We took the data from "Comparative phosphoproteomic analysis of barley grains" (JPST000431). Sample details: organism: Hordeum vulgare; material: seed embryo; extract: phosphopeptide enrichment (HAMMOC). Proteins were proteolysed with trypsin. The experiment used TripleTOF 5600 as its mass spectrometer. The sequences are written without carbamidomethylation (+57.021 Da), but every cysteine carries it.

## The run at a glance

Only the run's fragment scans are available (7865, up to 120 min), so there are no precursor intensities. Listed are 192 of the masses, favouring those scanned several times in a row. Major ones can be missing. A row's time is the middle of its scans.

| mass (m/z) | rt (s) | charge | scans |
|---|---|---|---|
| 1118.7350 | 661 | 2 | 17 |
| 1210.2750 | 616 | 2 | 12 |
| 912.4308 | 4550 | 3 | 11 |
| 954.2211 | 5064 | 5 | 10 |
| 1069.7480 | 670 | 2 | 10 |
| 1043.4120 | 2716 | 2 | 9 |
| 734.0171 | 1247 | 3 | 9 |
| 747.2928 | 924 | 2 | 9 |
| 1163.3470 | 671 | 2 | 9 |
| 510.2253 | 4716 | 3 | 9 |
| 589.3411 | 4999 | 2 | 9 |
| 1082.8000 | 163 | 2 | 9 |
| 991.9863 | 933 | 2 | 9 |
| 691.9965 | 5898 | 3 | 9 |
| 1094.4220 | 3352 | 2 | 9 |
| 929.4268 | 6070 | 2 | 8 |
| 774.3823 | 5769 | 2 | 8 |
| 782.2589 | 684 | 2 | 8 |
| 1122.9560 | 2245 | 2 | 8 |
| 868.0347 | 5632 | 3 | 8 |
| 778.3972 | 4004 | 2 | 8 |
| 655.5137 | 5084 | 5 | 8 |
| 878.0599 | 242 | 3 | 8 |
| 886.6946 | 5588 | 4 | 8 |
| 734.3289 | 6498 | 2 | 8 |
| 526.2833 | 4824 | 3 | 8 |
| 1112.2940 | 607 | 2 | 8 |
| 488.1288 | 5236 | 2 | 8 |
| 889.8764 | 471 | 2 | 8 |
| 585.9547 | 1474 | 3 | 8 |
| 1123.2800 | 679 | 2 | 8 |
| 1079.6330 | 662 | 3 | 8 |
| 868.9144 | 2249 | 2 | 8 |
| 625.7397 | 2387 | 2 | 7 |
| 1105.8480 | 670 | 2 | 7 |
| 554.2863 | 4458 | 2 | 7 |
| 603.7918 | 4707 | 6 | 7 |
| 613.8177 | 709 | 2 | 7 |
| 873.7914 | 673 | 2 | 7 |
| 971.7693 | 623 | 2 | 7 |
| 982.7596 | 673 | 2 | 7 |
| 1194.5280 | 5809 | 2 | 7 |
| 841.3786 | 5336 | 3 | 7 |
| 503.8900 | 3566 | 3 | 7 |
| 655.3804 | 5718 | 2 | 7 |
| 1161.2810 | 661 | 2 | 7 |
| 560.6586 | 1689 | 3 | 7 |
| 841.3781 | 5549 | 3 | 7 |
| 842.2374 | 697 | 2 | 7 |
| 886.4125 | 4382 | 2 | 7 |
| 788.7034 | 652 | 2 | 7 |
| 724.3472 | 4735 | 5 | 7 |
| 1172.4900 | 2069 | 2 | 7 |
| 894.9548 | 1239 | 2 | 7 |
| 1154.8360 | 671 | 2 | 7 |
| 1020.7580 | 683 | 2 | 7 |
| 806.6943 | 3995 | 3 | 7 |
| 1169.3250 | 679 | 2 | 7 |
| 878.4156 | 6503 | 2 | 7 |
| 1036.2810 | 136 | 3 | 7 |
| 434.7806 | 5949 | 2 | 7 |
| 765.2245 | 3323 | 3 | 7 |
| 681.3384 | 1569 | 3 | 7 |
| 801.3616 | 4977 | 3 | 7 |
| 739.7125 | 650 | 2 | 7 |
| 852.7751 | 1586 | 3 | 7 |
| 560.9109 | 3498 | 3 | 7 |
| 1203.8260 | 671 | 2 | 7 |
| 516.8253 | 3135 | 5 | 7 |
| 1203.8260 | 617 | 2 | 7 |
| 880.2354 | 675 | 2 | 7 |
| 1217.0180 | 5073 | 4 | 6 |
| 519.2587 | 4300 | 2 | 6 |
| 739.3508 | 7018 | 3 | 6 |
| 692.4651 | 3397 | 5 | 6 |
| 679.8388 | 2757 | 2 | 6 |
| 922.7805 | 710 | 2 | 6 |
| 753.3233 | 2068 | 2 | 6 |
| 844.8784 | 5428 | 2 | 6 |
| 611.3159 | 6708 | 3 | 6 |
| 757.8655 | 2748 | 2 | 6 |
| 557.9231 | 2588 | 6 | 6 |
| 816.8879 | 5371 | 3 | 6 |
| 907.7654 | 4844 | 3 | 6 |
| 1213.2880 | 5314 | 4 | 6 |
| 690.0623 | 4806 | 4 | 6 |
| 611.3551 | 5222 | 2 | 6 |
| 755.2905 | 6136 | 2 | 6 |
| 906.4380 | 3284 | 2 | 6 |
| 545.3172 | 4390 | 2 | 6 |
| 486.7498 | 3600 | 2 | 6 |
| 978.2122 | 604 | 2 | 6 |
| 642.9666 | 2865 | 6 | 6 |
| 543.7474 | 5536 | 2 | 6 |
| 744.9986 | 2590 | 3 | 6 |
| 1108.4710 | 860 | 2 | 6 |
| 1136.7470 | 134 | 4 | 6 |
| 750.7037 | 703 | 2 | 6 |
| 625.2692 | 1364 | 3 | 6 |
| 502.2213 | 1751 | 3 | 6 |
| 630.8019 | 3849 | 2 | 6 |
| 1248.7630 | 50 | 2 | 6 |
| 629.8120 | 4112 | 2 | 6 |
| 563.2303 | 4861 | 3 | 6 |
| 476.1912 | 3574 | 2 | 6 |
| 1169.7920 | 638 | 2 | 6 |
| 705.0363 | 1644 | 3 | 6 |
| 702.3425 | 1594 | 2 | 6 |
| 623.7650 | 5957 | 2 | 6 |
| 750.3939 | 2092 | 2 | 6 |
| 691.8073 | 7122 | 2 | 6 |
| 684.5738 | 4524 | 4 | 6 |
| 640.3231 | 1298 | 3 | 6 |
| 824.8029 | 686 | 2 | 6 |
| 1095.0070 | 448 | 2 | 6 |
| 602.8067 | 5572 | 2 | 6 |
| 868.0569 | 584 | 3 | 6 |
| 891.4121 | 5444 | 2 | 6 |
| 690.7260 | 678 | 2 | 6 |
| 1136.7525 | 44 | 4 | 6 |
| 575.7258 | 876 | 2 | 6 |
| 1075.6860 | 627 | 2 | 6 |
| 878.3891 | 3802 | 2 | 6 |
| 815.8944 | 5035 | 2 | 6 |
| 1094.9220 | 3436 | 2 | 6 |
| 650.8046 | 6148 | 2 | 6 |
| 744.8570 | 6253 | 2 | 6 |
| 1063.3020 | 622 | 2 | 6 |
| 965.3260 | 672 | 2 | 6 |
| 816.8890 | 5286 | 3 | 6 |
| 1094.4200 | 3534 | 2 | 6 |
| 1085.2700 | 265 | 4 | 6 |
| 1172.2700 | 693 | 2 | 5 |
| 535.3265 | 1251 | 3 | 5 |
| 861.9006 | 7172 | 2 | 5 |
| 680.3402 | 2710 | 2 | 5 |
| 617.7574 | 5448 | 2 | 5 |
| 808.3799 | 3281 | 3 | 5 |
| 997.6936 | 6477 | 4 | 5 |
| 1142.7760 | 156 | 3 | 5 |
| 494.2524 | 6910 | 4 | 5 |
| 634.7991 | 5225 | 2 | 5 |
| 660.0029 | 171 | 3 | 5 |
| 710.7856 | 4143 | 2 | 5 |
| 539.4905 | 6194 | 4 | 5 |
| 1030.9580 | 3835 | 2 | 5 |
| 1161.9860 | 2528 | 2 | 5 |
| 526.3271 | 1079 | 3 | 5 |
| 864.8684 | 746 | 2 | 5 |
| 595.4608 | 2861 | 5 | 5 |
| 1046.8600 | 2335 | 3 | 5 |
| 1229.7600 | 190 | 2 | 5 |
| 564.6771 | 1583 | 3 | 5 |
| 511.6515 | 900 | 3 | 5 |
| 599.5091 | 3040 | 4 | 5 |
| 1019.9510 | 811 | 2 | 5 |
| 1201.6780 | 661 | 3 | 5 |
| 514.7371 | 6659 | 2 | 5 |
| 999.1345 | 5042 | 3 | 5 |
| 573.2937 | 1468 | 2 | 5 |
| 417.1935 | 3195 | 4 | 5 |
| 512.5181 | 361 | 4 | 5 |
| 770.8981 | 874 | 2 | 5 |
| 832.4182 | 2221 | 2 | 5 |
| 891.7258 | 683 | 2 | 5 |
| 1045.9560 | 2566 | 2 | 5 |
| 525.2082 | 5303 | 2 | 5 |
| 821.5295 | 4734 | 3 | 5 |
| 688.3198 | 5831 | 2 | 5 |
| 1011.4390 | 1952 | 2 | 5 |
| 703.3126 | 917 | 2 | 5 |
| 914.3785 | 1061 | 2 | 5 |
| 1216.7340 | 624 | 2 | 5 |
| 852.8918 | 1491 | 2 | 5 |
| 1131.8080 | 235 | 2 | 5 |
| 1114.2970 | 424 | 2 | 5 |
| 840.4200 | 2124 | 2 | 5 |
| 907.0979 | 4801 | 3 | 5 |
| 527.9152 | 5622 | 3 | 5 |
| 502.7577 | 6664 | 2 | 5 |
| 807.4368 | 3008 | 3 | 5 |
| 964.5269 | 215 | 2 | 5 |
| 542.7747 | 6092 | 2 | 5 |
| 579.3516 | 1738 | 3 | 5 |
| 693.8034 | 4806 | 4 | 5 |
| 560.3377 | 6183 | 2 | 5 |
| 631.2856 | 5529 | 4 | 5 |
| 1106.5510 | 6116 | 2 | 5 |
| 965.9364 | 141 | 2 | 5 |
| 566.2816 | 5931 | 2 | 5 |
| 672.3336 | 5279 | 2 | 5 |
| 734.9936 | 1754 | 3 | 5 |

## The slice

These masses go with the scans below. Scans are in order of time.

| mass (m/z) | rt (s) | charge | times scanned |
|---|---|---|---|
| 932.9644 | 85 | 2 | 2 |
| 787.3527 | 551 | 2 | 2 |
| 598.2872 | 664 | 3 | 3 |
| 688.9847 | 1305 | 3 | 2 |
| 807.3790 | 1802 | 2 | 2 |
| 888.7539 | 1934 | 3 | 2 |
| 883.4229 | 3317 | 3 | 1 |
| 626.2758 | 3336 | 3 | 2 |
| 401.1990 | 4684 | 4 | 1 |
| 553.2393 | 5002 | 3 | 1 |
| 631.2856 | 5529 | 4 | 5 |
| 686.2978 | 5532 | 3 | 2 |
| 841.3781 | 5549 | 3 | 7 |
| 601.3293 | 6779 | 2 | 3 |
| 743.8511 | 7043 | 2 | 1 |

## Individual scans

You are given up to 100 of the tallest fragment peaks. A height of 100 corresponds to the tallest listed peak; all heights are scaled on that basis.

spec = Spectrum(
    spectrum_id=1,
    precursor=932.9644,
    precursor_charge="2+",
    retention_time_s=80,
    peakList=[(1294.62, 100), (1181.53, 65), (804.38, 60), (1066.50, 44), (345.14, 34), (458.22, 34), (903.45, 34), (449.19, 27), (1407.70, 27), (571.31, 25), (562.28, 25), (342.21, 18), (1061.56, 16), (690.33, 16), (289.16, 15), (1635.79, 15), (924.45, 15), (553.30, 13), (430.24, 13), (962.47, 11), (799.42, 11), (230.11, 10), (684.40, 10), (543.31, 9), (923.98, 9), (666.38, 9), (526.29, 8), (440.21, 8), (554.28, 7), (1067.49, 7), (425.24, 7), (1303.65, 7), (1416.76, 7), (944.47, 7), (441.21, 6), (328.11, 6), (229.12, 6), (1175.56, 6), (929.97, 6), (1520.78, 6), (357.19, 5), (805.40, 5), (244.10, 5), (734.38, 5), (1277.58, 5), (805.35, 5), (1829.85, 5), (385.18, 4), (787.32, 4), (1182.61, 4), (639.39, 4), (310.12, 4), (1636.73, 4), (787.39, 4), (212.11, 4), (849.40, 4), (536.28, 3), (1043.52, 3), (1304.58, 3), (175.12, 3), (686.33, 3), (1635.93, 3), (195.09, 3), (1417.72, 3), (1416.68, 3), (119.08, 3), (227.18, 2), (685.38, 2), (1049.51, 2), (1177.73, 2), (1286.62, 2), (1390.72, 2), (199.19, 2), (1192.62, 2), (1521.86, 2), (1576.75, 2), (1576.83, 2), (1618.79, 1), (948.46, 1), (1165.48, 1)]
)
Candidate: TQDLILDYVNQLCNR, very high
Annotated peaks:
175.12 → y1
227.18 → internal LI
229.12 → internal DL
230.11 → b2
289.16 → y2
328.11 → b3-NH3
345.14 → b3
440.21 → b4-H2O
449.19 → y3
458.22 → b4
553.30 → b5-H2O
554.28 → b5-NH3
562.28 → y4
571.31 → b5
666.38 → b6-H2O
684.40 → b6
690.33 → y5
799.42 → b7
804.38 → y6
903.45 → y7
923.98 → precursor-H2O++
924.45 → precursor-NH3++
944.47 → b8-H2O
962.47 → b8
1061.56 → b9
1066.50 → y8
1181.53 → y9
1277.58 → y10-NH3
1286.62 → b11-NH3
1294.62 → y10
1303.65 → b11
1407.70 → y11
1416.76 → b12
1520.78 → y12
1576.75 → b13
1618.79 → y13-NH3
1635.79 → y13

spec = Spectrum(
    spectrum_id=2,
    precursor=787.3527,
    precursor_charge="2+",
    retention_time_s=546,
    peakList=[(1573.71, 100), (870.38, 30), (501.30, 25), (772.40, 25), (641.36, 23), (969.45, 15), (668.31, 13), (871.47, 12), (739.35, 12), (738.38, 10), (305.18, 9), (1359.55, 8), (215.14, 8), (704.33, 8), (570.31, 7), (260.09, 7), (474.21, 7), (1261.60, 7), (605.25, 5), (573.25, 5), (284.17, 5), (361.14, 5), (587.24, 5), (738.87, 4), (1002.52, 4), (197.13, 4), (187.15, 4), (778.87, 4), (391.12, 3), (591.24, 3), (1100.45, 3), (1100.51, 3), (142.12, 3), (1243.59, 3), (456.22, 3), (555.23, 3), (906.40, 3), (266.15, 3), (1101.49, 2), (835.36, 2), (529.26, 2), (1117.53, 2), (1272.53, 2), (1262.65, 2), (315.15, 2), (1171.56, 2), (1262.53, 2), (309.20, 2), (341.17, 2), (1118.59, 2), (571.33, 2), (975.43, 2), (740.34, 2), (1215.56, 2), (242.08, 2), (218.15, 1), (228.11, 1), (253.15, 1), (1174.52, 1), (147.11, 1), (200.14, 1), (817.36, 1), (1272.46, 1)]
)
Candidate: ITSGDMVMAS(+79.97)PVSAK, very high
Annotated peaks:
147.11 → y1
197.13 → b2-H2O
200.14 → y2-H2O
215.14 → b2
218.15 → y2
305.18 → y3
456.22 → b5-H2O
474.21 → b5
501.30 → y5
587.24 → b6-H2O
605.25 → b6
641.36 → y7-H3PO4
668.31 → y6
704.33 → b7
738.38 → precursor-H3PO4++
772.40 → y8-H3PO4
817.36 → b8-H2O
835.36 → b8
870.38 → y8
871.47 → y9-H3PO4
906.40 → b9
969.45 → y9
975.43 → b10-H3PO4
1002.52 → y10-H3PO4
1117.53 → y11-H3PO4
1171.56 → b12-H3PO4
1261.60 → y13-H3PO4
1272.53 → y12
1359.55 → y13
1573.71 → precursor

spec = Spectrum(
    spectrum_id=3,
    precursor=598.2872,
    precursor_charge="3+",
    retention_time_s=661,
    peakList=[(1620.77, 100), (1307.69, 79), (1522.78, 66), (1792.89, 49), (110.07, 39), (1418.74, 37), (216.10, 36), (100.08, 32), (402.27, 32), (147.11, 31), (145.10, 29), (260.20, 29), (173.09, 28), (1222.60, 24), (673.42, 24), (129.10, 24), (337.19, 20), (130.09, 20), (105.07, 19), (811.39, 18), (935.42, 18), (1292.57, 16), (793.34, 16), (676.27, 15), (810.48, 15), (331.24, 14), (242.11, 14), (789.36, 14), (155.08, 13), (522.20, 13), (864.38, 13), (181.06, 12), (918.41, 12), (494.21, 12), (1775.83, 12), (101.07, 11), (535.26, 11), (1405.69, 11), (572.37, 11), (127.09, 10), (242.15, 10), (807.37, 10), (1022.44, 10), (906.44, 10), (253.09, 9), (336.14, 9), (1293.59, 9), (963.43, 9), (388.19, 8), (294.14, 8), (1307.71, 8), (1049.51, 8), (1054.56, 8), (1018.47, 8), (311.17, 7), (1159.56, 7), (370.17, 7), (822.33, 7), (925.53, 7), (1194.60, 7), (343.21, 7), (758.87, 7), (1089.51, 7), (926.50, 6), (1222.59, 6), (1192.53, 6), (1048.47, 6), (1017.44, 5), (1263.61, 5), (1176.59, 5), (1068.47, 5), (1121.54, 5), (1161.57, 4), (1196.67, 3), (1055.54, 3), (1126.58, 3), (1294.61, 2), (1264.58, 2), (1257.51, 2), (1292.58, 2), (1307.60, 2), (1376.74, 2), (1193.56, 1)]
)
Candidate: ATSQIS(+79.97)AEDHTAVAALK, high
Annotated peaks:
101.07 → imm(Q)
110.07 → imm(H)
129.10 → y1-H2O
130.09 → y1-NH3
145.10 → a2
147.11 → y1
155.08 → b2-H2O
173.09 → b2
216.10 → internal SQ
242.11 → b3-H2O
242.15 → internal QI
253.09 → internal DH
260.20 → y2
331.24 → y3
370.17 → b4-H2O
388.19 → b4
402.27 → y4
572.37 → y6
673.42 → y7
758.87 → y14-NH3++
810.48 → y8
925.53 → y9
1022.44 → b10-H3PO4
1054.56 → y10
1194.60 → y12-H3PO4
1292.58 → y12
1293.59 → b13-H3PO4
1307.69 → y13-H3PO4
1405.69 → y13
1522.78 → y15-H3PO4
1620.77 → y15

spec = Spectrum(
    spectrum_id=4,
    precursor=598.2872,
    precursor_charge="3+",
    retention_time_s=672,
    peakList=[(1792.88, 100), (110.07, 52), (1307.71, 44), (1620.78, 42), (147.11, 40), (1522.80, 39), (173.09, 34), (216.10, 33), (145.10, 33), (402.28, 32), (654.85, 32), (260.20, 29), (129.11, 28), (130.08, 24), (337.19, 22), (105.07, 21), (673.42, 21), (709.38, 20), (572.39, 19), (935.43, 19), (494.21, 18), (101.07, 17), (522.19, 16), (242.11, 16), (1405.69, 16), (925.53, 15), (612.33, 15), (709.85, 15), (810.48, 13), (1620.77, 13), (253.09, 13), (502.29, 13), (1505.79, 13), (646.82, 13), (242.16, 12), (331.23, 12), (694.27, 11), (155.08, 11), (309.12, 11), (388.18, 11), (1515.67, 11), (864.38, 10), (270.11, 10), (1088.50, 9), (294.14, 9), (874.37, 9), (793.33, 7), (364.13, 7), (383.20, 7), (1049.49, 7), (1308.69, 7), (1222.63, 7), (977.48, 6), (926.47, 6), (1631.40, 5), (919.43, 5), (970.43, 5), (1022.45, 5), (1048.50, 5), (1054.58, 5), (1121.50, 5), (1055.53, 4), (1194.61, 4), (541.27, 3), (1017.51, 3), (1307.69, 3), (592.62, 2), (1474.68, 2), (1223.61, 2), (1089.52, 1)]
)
The same precursor as scan 3 and at about the same time. Recurring here: scan 3's y1, y3, y4, y7, y8, y9, y13 and y15.
Candidate: ATSQIS(+79.97)AEDHTAVAALK, high
Annotated peaks:
130.08 → y1-NH3
145.10 → a2
147.11 → y1
155.08 → b2-H2O
173.09 → b2
242.11 → b3-H2O
331.23 → y3
388.18 → b4
402.28 → y4
592.62 → precursor-NH3+++
673.42 → y7
810.48 → y8
925.53 → y9
1022.45 → b10-H3PO4
1194.61 → y12-H3PO4
1307.69 → y13-H3PO4
1405.69 → y13
1515.67 → b15-H2O
1522.80 → y15-H3PO4
1620.77 → y15

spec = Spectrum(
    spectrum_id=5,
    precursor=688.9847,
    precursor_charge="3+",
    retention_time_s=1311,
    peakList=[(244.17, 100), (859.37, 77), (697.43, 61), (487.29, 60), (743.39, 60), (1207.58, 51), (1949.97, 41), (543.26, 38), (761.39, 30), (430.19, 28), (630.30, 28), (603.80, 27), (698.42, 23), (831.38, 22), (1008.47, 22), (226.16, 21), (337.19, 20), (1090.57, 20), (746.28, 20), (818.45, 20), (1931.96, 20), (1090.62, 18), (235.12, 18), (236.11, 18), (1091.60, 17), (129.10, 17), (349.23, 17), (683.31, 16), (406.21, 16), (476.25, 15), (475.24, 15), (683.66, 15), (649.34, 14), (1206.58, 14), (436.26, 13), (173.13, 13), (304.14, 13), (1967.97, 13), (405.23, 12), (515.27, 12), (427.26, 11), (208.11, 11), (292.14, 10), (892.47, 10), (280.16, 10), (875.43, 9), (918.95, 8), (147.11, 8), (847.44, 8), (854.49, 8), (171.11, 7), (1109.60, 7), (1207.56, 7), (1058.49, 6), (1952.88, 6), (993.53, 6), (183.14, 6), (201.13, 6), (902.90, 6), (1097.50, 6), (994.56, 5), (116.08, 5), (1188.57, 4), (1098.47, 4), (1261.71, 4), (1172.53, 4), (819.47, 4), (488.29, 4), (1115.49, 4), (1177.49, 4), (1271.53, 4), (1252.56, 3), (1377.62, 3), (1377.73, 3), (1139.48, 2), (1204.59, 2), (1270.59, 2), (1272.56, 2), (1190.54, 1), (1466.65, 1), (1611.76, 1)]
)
Candidate: LSSS(+79.97)PHGIPTGSS(+79.97)PIGSVPK, low; LSS(+79.97)SPHGIPTGSS(+79.97)PIGSVPK, very low; LSSS(+79.97)PHGIPTGS(+79.97)SPIGSVPK, very low
Same sequence; the site is what is uncertain.
Annotated peaks (first sequence):
129.10 → y1-H2O
147.11 → y1
173.13 → a2
201.13 → b2
244.17 → y2
292.14 → internal PHG
405.23 → internal PHGI
430.19 → b8++
487.29 → y5
603.80 → y12++
683.31 → precursor-NH3+++
697.43 → y7
746.28 → b7
761.39 → b8-H3PO4
831.38 → a8
859.37 → b8
1008.47 → y10
1188.57 → y12-H2O
1206.58 → y12

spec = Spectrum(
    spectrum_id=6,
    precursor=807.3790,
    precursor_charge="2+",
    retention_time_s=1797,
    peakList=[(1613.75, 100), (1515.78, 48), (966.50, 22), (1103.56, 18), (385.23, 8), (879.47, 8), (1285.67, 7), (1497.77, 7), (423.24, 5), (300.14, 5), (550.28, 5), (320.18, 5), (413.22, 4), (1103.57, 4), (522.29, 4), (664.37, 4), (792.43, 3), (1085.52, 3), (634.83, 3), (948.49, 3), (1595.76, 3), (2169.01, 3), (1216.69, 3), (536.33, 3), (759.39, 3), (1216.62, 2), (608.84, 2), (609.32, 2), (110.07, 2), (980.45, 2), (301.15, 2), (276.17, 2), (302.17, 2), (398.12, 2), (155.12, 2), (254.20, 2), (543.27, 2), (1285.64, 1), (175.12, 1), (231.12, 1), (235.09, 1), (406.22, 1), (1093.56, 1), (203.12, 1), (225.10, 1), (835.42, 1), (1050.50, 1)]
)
Candidate: MVS(+79.97)IHSSQQIFTR, very high
Annotated peaks:
110.07 → imm(H)
203.12 → a2
231.12 → b2
276.17 → y2
300.14 → b3-H3PO4
398.12 → b3
413.22 → b4-H3PO4
423.24 → y3
536.33 → y4
543.27 → y9-H2O++
550.28 → b5-H3PO4
664.37 → y5
792.43 → y6
879.47 → y7
948.49 → y8-H2O
966.50 → y8
980.45 → b9-H3PO4
1093.56 → b10-H3PO4
1103.56 → y9
1216.62 → y10
1285.67 → y11-H3PO4
1613.75 → precursor

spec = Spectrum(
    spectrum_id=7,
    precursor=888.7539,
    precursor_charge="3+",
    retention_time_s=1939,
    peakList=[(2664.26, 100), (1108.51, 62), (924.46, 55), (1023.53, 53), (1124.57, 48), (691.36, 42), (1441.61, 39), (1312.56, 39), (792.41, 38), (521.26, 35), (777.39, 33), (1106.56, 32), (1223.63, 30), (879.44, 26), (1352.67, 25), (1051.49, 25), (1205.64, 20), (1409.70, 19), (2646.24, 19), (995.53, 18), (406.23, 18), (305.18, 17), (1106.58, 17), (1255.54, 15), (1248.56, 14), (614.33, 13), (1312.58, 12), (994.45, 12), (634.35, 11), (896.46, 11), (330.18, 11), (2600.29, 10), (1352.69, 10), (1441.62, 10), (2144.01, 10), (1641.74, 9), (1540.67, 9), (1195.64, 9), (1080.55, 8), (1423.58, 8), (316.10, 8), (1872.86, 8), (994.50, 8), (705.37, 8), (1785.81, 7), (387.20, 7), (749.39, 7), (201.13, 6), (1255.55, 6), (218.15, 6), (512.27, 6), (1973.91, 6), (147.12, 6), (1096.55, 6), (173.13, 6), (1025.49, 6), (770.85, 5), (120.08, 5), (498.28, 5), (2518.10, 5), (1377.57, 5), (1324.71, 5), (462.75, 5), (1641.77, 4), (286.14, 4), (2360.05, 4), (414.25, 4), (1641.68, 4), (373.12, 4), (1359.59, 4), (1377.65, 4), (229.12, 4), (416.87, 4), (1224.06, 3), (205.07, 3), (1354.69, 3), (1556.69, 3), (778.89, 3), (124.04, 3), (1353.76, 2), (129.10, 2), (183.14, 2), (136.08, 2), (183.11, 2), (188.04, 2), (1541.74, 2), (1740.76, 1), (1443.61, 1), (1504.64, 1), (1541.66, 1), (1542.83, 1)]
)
Candidate: AVSREAYFVTVEGM(+15.99)GGDSTGLDTSAK, very high
Annotated peaks:
120.08 → imm(F)
129.10 → y1-H2O
136.08 → imm(Y)
205.07 → internal GM(+15.99)
218.15 → y2
286.14 → internal VEG
305.18 → y3
406.23 → y4
414.25 → b4
512.27 → b9++
521.26 → y5
614.33 → b6
634.35 → y6
691.36 → y7
705.37 → b13++
749.39 → a7
770.85 → y16++
777.39 → b7
778.89 → b14++
792.41 → y8
879.44 → y9
896.46 → a8
924.46 → b8
995.53 → a9
1023.53 → b9
1051.49 → y11
1106.56 → b10-H2O
1108.51 → y12
1124.57 → b10
1195.64 → a11
1205.64 → b11-H2O
1223.63 → b11
1224.06 → b24++
1255.55 → y13
1312.56 → y14
1352.69 → b12
1409.70 → b13
1423.58 → y15-H2O
1441.61 → y15
1540.67 → y16
1641.74 → y17
1785.81 → b17
1872.86 → b18
1973.91 → b19
2144.01 → b21
2360.05 → b23
2518.10 → b25
2664.26 → precursor

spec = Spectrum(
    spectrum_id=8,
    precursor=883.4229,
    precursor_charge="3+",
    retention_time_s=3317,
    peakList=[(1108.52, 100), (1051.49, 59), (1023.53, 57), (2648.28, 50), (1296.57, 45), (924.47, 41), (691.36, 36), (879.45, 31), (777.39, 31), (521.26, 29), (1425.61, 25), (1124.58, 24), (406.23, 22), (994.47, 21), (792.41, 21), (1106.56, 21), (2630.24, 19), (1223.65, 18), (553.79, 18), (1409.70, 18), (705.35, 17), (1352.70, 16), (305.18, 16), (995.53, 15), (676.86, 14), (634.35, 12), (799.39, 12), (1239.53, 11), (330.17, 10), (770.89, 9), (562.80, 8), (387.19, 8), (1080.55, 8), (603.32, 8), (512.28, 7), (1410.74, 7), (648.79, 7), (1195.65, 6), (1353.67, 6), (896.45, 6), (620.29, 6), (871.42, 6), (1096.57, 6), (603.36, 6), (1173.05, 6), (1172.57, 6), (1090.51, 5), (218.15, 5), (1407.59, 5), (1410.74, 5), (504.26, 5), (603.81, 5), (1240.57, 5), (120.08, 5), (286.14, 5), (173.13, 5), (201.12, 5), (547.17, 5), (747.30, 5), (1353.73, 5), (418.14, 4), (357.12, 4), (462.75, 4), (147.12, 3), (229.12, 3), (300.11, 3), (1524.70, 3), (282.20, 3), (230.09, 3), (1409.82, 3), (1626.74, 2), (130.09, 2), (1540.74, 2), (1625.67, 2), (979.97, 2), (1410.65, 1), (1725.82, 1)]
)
Against scan 7, the neutral mass is about 15.99 Da lighter. The peaks in common include scan 7's y4, y5, y6, y7, y8, y9, y11 and y12. Shifted by that mass, divided by the ion's charge: that scan's b14++ to 770.89, y13 to 1239.53, y14 to 1296.57, y15 to 1425.61, y16 to 1524.70.
Candidate: AVSREAYFVTVEGMGGDSTGLDTSAK, very high
Annotated peaks:
120.08 → imm(F)
130.09 → y1-NH3
147.12 → y1
201.12 → y2-NH3
218.15 → y2
229.12 → internal VE
286.14 → internal VEG
305.18 → y3
406.23 → y4
521.26 → y5
553.79 → b10-H2O++
562.80 → b10++
603.32 → b11-H2O++
603.81 → b11-NH3++
634.35 → y6
648.79 → y14++
676.86 → b12++
691.36 → y7
705.35 → b13++
770.89 → b14++
777.39 → b7
792.41 → y8
799.39 → b15++
879.45 → y9
924.47 → b8
994.47 → y10
995.53 → a9
1023.53 → b9
1051.49 → y11
1090.51 → y12-H2O
1106.56 → b10-H2O
1108.52 → y12
1124.58 → b10
1195.65 → a11
1223.65 → b11
1239.53 → y13
1296.57 → y14
1352.70 → b12
1407.59 → y15-H2O
1409.70 → b13
1425.61 → y15
1524.70 → y16
1540.74 → b14

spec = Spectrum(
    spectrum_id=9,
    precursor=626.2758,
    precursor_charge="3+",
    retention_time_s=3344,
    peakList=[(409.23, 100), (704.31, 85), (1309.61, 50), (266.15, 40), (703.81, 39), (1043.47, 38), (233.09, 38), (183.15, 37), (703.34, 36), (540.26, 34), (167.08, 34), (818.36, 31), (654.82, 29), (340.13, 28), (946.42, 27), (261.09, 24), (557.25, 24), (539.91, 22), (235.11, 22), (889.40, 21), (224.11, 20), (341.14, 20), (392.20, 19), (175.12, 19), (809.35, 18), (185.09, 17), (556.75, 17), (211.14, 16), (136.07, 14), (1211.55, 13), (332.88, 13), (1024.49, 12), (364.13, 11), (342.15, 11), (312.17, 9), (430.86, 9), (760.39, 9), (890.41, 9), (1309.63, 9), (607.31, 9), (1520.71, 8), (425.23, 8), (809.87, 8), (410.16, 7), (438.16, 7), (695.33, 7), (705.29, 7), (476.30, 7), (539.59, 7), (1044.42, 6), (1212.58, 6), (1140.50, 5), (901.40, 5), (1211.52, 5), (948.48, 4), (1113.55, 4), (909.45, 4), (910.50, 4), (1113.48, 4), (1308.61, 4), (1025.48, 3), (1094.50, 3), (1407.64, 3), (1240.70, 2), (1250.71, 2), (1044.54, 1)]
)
Candidate: EMPLPVS(+79.97)PGADYMPHR, very high
Annotated peaks:
183.15 → internal PL-CO
211.14 → internal PL
233.09 → a2
261.09 → b2
340.13 → b3-H2O
341.14 → internal PGAD
364.13 → internal PVS(+79.97)
392.20 → y3-NH3
409.23 → y3
540.26 → y4
556.75 → y10-H3PO4++
703.34 → y5
818.36 → y6
889.40 → y7
946.42 → y8
1043.47 → y9
1211.55 → y11-H3PO4
1308.61 → y12-H3PO4

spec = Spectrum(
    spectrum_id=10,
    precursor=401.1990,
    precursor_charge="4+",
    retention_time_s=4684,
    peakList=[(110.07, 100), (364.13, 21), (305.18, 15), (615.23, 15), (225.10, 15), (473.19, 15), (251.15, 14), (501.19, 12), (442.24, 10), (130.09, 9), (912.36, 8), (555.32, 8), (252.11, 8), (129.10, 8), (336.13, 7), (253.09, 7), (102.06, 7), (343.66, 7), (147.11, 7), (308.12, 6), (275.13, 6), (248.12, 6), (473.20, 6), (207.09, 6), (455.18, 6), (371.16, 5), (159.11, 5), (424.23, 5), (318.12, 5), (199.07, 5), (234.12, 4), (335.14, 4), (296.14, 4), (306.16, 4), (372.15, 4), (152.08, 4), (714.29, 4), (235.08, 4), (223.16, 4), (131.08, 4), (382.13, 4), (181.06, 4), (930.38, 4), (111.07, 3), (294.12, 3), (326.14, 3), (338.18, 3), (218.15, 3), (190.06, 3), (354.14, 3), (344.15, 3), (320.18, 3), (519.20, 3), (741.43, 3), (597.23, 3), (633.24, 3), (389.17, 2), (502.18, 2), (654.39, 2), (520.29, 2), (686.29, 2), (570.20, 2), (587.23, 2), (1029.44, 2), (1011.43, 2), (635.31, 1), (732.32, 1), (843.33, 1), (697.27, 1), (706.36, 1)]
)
Candidate: EDHHNVESVLHSAK, high
Annotated peaks:
110.07 → imm(H)
129.10 → y1-H2O
130.09 → y1-NH3
147.11 → y1
218.15 → y2
225.10 → internal HS
251.15 → internal LH
252.11 → internal HN
275.13 → internal HH
305.18 → y3
308.12 → b5-H2O++
338.18 → internal LHS
354.14 → a3
364.13 → b3-H2O
382.13 → b3
389.17 → internal HHN
424.23 → y4-H2O
442.24 → y4
501.19 → b4-H2O
519.20 → b4
555.32 → y5
615.23 → b5-H2O
633.24 → b5
654.39 → y6
714.29 → b6-H2O
732.32 → b6
741.43 → y7
843.33 → b7-H2O
930.38 → b8-H2O
1029.44 → b9-H2O

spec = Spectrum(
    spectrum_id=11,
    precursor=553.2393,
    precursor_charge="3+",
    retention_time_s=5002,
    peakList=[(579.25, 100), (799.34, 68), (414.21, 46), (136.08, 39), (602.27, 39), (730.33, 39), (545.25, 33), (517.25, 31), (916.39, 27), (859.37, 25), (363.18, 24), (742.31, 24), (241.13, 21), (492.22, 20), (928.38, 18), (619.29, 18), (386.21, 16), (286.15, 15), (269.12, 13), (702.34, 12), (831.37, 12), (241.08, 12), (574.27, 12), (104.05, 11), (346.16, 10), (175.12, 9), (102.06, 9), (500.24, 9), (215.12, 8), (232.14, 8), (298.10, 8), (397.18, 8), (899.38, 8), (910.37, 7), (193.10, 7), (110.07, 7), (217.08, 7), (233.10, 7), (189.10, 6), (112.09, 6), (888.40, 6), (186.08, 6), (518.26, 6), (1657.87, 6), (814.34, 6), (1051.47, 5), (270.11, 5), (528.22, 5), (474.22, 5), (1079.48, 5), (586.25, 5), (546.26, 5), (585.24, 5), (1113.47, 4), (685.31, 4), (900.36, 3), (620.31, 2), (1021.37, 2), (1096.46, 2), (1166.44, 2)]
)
Candidate: REQMGQEGYSEMGR, very high
Annotated peaks:
104.05 → imm(M)
136.08 → imm(Y)
215.12 → y2-NH3
217.08 → internal SE
232.14 → y2
269.12 → b2-NH3
286.15 → b2
346.16 → y3-NH3
363.18 → y3
386.21 → a3
397.18 → b3-NH3
414.21 → b3
474.22 → y4-H2O
492.22 → y4
528.22 → b4-NH3
545.25 → b4
574.27 → a5
579.25 → y5
585.24 → b5-NH3
602.27 → b5
702.34 → a6
730.33 → b6
742.31 → y6
799.34 → y7
831.37 → a7
859.37 → b7
899.38 → b8-NH3
910.37 → y8-H2O
916.39 → b8
928.38 → y8
1079.48 → b9
1113.47 → y10

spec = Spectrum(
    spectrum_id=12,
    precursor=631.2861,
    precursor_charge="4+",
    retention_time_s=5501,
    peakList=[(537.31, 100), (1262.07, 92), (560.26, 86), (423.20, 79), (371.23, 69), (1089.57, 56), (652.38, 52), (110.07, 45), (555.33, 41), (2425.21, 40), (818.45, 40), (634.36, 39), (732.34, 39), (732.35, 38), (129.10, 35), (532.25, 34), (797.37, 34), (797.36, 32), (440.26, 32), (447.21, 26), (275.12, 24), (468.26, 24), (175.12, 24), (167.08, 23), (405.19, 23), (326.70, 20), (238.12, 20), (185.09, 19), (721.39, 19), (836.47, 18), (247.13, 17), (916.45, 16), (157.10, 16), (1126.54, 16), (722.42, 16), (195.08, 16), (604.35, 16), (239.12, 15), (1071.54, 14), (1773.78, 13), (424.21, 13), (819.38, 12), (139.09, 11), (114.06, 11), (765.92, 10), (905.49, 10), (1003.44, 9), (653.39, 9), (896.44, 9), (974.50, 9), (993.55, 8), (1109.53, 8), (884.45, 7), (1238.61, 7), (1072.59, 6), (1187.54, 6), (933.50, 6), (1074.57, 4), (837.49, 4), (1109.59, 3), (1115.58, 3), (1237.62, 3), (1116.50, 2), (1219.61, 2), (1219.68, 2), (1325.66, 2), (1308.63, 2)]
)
Candidate: (+42.01)-AATHHPAS(+79.97)PTGGKPSSPSPPS(+79.97)PVR, moderate; (+42.01)-AATHHPAS(+79.97)PTGGKPSSPS(+79.97)PPSPVR, very low
Same sequence; the site is what is uncertain.
Annotated peaks (first sequence):
110.07 → imm(H)
114.06 → b1
157.10 → a2
167.08 → b2-H2O
175.12 → y1
185.09 → b2
247.13 → internal HH-CO
275.12 → internal HH
371.23 → y3
405.19 → b4-H2O
423.20 → b4
440.26 → y4-H3PO4
447.21 → internal ATHH
537.31 → y5-H3PO4
560.26 → b5
634.36 → y6-H3PO4
721.39 → y7-H3PO4
732.34 → y6
797.37 → b8-H3PO4
818.45 → y8-H3PO4
819.38 → y7
905.49 → y9-H3PO4
916.45 → y8
1003.44 → y9
1089.57 → y11-H3PO4
1109.53 → b12-H3PO4
1187.54 → y11
1237.62 → b13-H3PO4
1773.78 → b18-NH3

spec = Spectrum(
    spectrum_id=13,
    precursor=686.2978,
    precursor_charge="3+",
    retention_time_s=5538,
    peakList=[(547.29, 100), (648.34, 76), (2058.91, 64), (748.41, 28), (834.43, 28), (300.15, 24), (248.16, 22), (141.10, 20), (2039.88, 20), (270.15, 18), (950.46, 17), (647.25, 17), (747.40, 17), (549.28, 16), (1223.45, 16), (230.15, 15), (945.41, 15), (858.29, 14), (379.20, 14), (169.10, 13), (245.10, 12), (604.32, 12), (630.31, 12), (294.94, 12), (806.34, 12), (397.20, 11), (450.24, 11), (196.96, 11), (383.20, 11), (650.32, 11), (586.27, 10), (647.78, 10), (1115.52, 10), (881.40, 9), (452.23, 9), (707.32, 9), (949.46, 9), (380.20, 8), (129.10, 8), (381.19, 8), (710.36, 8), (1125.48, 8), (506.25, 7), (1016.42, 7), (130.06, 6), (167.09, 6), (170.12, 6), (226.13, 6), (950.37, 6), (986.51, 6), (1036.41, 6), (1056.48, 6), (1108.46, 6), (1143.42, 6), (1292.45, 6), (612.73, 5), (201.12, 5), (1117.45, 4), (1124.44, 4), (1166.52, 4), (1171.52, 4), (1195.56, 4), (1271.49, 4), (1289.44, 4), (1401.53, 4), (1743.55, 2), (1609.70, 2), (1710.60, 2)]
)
Candidate: APVEKDS(+79.97)DGEDSVTPAMTK, very high
Annotated peaks:
129.10 → y1-H2O
141.10 → a2
169.10 → b2
201.12 → internal VT
230.15 → y2-H2O
248.16 → y2
379.20 → y3
397.20 → b4
450.24 → y4
547.29 → y5
630.31 → y6-H2O
648.34 → y6
747.40 → y7
834.43 → y8
881.40 → b9-H3PO4
949.46 → y9
1125.48 → b11-H3PO4
1223.45 → b11
1292.45 → b12-H2O

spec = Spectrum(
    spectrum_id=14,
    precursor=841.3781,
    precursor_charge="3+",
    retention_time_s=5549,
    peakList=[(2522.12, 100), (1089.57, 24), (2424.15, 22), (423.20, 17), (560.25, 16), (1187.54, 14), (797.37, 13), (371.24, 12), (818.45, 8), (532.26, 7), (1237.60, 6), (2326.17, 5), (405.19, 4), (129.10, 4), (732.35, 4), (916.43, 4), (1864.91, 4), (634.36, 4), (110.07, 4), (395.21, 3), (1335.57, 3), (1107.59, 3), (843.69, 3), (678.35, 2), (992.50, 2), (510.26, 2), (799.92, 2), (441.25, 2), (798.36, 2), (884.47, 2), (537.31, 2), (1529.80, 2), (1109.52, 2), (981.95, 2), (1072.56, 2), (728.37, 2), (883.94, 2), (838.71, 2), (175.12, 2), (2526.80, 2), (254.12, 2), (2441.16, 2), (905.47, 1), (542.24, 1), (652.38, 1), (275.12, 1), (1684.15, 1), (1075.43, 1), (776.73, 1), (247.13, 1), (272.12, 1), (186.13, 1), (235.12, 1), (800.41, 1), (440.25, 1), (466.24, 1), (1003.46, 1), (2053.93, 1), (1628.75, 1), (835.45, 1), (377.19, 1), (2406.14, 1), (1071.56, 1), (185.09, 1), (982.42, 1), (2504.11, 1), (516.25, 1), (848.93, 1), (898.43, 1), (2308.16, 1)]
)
Candidate: (+42.01)-AATHHPAS(+79.97)PTGGKPSSPSPPS(+79.97)PVR, high
Annotated peaks:
110.07 → imm(H)
175.12 → y1
185.09 → b2
186.13 → y3++
235.12 → internal HP
272.12 → internal PSS
371.24 → y3
395.21 → a4
405.19 → b4-H2O
423.20 → b4
440.25 → y4-H3PO4
532.26 → a5
537.31 → y5-H3PO4
542.24 → b5-H2O
560.25 → b5
634.36 → y6-H3PO4
732.35 → y6
797.37 → b8-H3PO4
818.45 → y8-H3PO4
898.43 → y8-H2O
905.47 → y9-H3PO4
916.43 → y8
981.95 → y19++
992.50 → y10-H3PO4
1003.46 → y9
1075.43 → b10-H2O
1089.57 → y11-H3PO4
1109.52 → b12-H3PO4
1187.54 → y11
1237.60 → b13-H3PO4
1335.57 → b13
1529.80 → y16-H3PO4
1864.91 → y19-H3PO4
2053.93 → b21-H3PO4
2522.12 → precursor

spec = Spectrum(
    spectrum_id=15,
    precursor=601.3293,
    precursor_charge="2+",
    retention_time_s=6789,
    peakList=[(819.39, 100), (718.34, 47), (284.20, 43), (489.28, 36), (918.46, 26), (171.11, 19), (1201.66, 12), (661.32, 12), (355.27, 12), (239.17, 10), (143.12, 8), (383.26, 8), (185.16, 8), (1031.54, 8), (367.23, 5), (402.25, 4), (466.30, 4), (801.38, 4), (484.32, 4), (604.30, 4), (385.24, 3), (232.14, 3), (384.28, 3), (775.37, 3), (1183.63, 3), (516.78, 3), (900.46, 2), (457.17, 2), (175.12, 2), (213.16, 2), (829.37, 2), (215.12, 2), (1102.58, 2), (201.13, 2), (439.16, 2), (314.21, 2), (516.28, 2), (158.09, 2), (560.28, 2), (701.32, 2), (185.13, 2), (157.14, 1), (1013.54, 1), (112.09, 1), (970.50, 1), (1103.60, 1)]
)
Candidate: VALVTGGDSGIGR, high
Annotated peaks:
112.09 → imm(R-NH3)
143.12 → a2
158.09 → y1-NH3
171.11 → b2
175.12 → y1
185.13 → internal AL
185.16 → internal LV-CO
213.16 → internal LV
232.14 → y2
284.20 → b3
314.21 → internal LVT
355.27 → a4
383.26 → b4
385.24 → internal ALVT
402.25 → y4
466.30 → b5-H2O
484.32 → b5
489.28 → y5
516.28 → y11++
604.30 → y6
661.32 → y7
701.32 → y8-NH3
718.34 → y8
801.38 → y9-H2O
819.39 → y9
900.46 → y10-H2O
918.46 → y10
1013.54 → y11-H2O
1031.54 → y11
1102.58 → y12
1201.66 → precursor

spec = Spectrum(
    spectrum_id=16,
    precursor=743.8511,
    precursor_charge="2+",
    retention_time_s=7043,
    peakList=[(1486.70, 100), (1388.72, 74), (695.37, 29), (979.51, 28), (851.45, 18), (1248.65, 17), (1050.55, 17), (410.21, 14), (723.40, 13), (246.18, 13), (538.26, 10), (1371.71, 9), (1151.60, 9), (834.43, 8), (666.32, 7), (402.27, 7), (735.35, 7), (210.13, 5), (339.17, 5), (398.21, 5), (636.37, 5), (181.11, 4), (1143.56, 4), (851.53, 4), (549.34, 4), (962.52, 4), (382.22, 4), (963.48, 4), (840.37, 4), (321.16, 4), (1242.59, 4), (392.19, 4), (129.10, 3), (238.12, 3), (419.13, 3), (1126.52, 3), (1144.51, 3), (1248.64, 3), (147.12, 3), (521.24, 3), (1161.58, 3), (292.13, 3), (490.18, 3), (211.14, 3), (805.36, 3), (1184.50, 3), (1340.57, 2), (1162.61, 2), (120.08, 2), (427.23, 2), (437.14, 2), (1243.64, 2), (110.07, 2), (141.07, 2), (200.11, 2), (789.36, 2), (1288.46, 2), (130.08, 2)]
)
Candidate: GT(+79.97)PTAQQSSFGVVK, very high
Annotated peaks:
130.08 → y1-NH3
238.12 → b3-H3PO4
246.18 → y2
292.13 → internal SFG
339.17 → b4-H3PO4
402.27 → y4
410.21 → b5-H3PO4
419.13 → b4-H2O
437.14 → b4
538.26 → b6-H3PO4
549.34 → y5
636.37 → y6
666.32 → b7-H3PO4
723.40 → y7
834.43 → y8-NH3
840.37 → b9-H3PO4
851.45 → y8
979.51 → y9
1050.55 → y10
1151.60 → y11
1242.59 → b13-H3PO4
1248.65 → y12
1340.57 → b13

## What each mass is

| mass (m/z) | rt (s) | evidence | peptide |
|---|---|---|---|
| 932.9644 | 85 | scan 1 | TQDLILDYVNQLCNR |
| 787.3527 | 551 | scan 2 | ITSGDMVMAS(+79.97)PVSAK |
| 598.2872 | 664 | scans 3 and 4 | ATSQIS(+79.97)AEDHTAVAALK |
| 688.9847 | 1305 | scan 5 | LSSS(+79.97)PHGIPTGSS(+79.97)PIGSVPK (site uncertain) |
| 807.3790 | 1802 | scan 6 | MVS(+79.97)IHSSQQIFTR |
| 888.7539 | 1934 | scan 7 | AVSREAYFVTVEGM(+15.99)GGDSTGLDTSAK |
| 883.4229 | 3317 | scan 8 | AVSREAYFVTVEGMGGDSTGLDTSAK |
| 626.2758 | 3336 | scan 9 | EMPLPVS(+79.97)PGADYMPHR |
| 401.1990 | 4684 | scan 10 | EDHHNVESVLHSAK |
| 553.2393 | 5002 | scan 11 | REQMGQEGYSEMGR |
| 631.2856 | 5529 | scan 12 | (+42.01)-AATHHPAS(+79.97)PTGGKPSSPSPPS(+79.97)PVR (site uncertain) |
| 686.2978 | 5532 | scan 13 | APVEKDS(+79.97)DGEDSVTPAMTK |
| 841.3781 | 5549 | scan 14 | (+42.01)-AATHHPAS(+79.97)PTGGKPSSPSPPS(+79.97)PVR |
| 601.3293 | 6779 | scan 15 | VALVTGGDSGIGR |
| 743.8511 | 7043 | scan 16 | GT(+79.97)PTAQQSSFGVVK |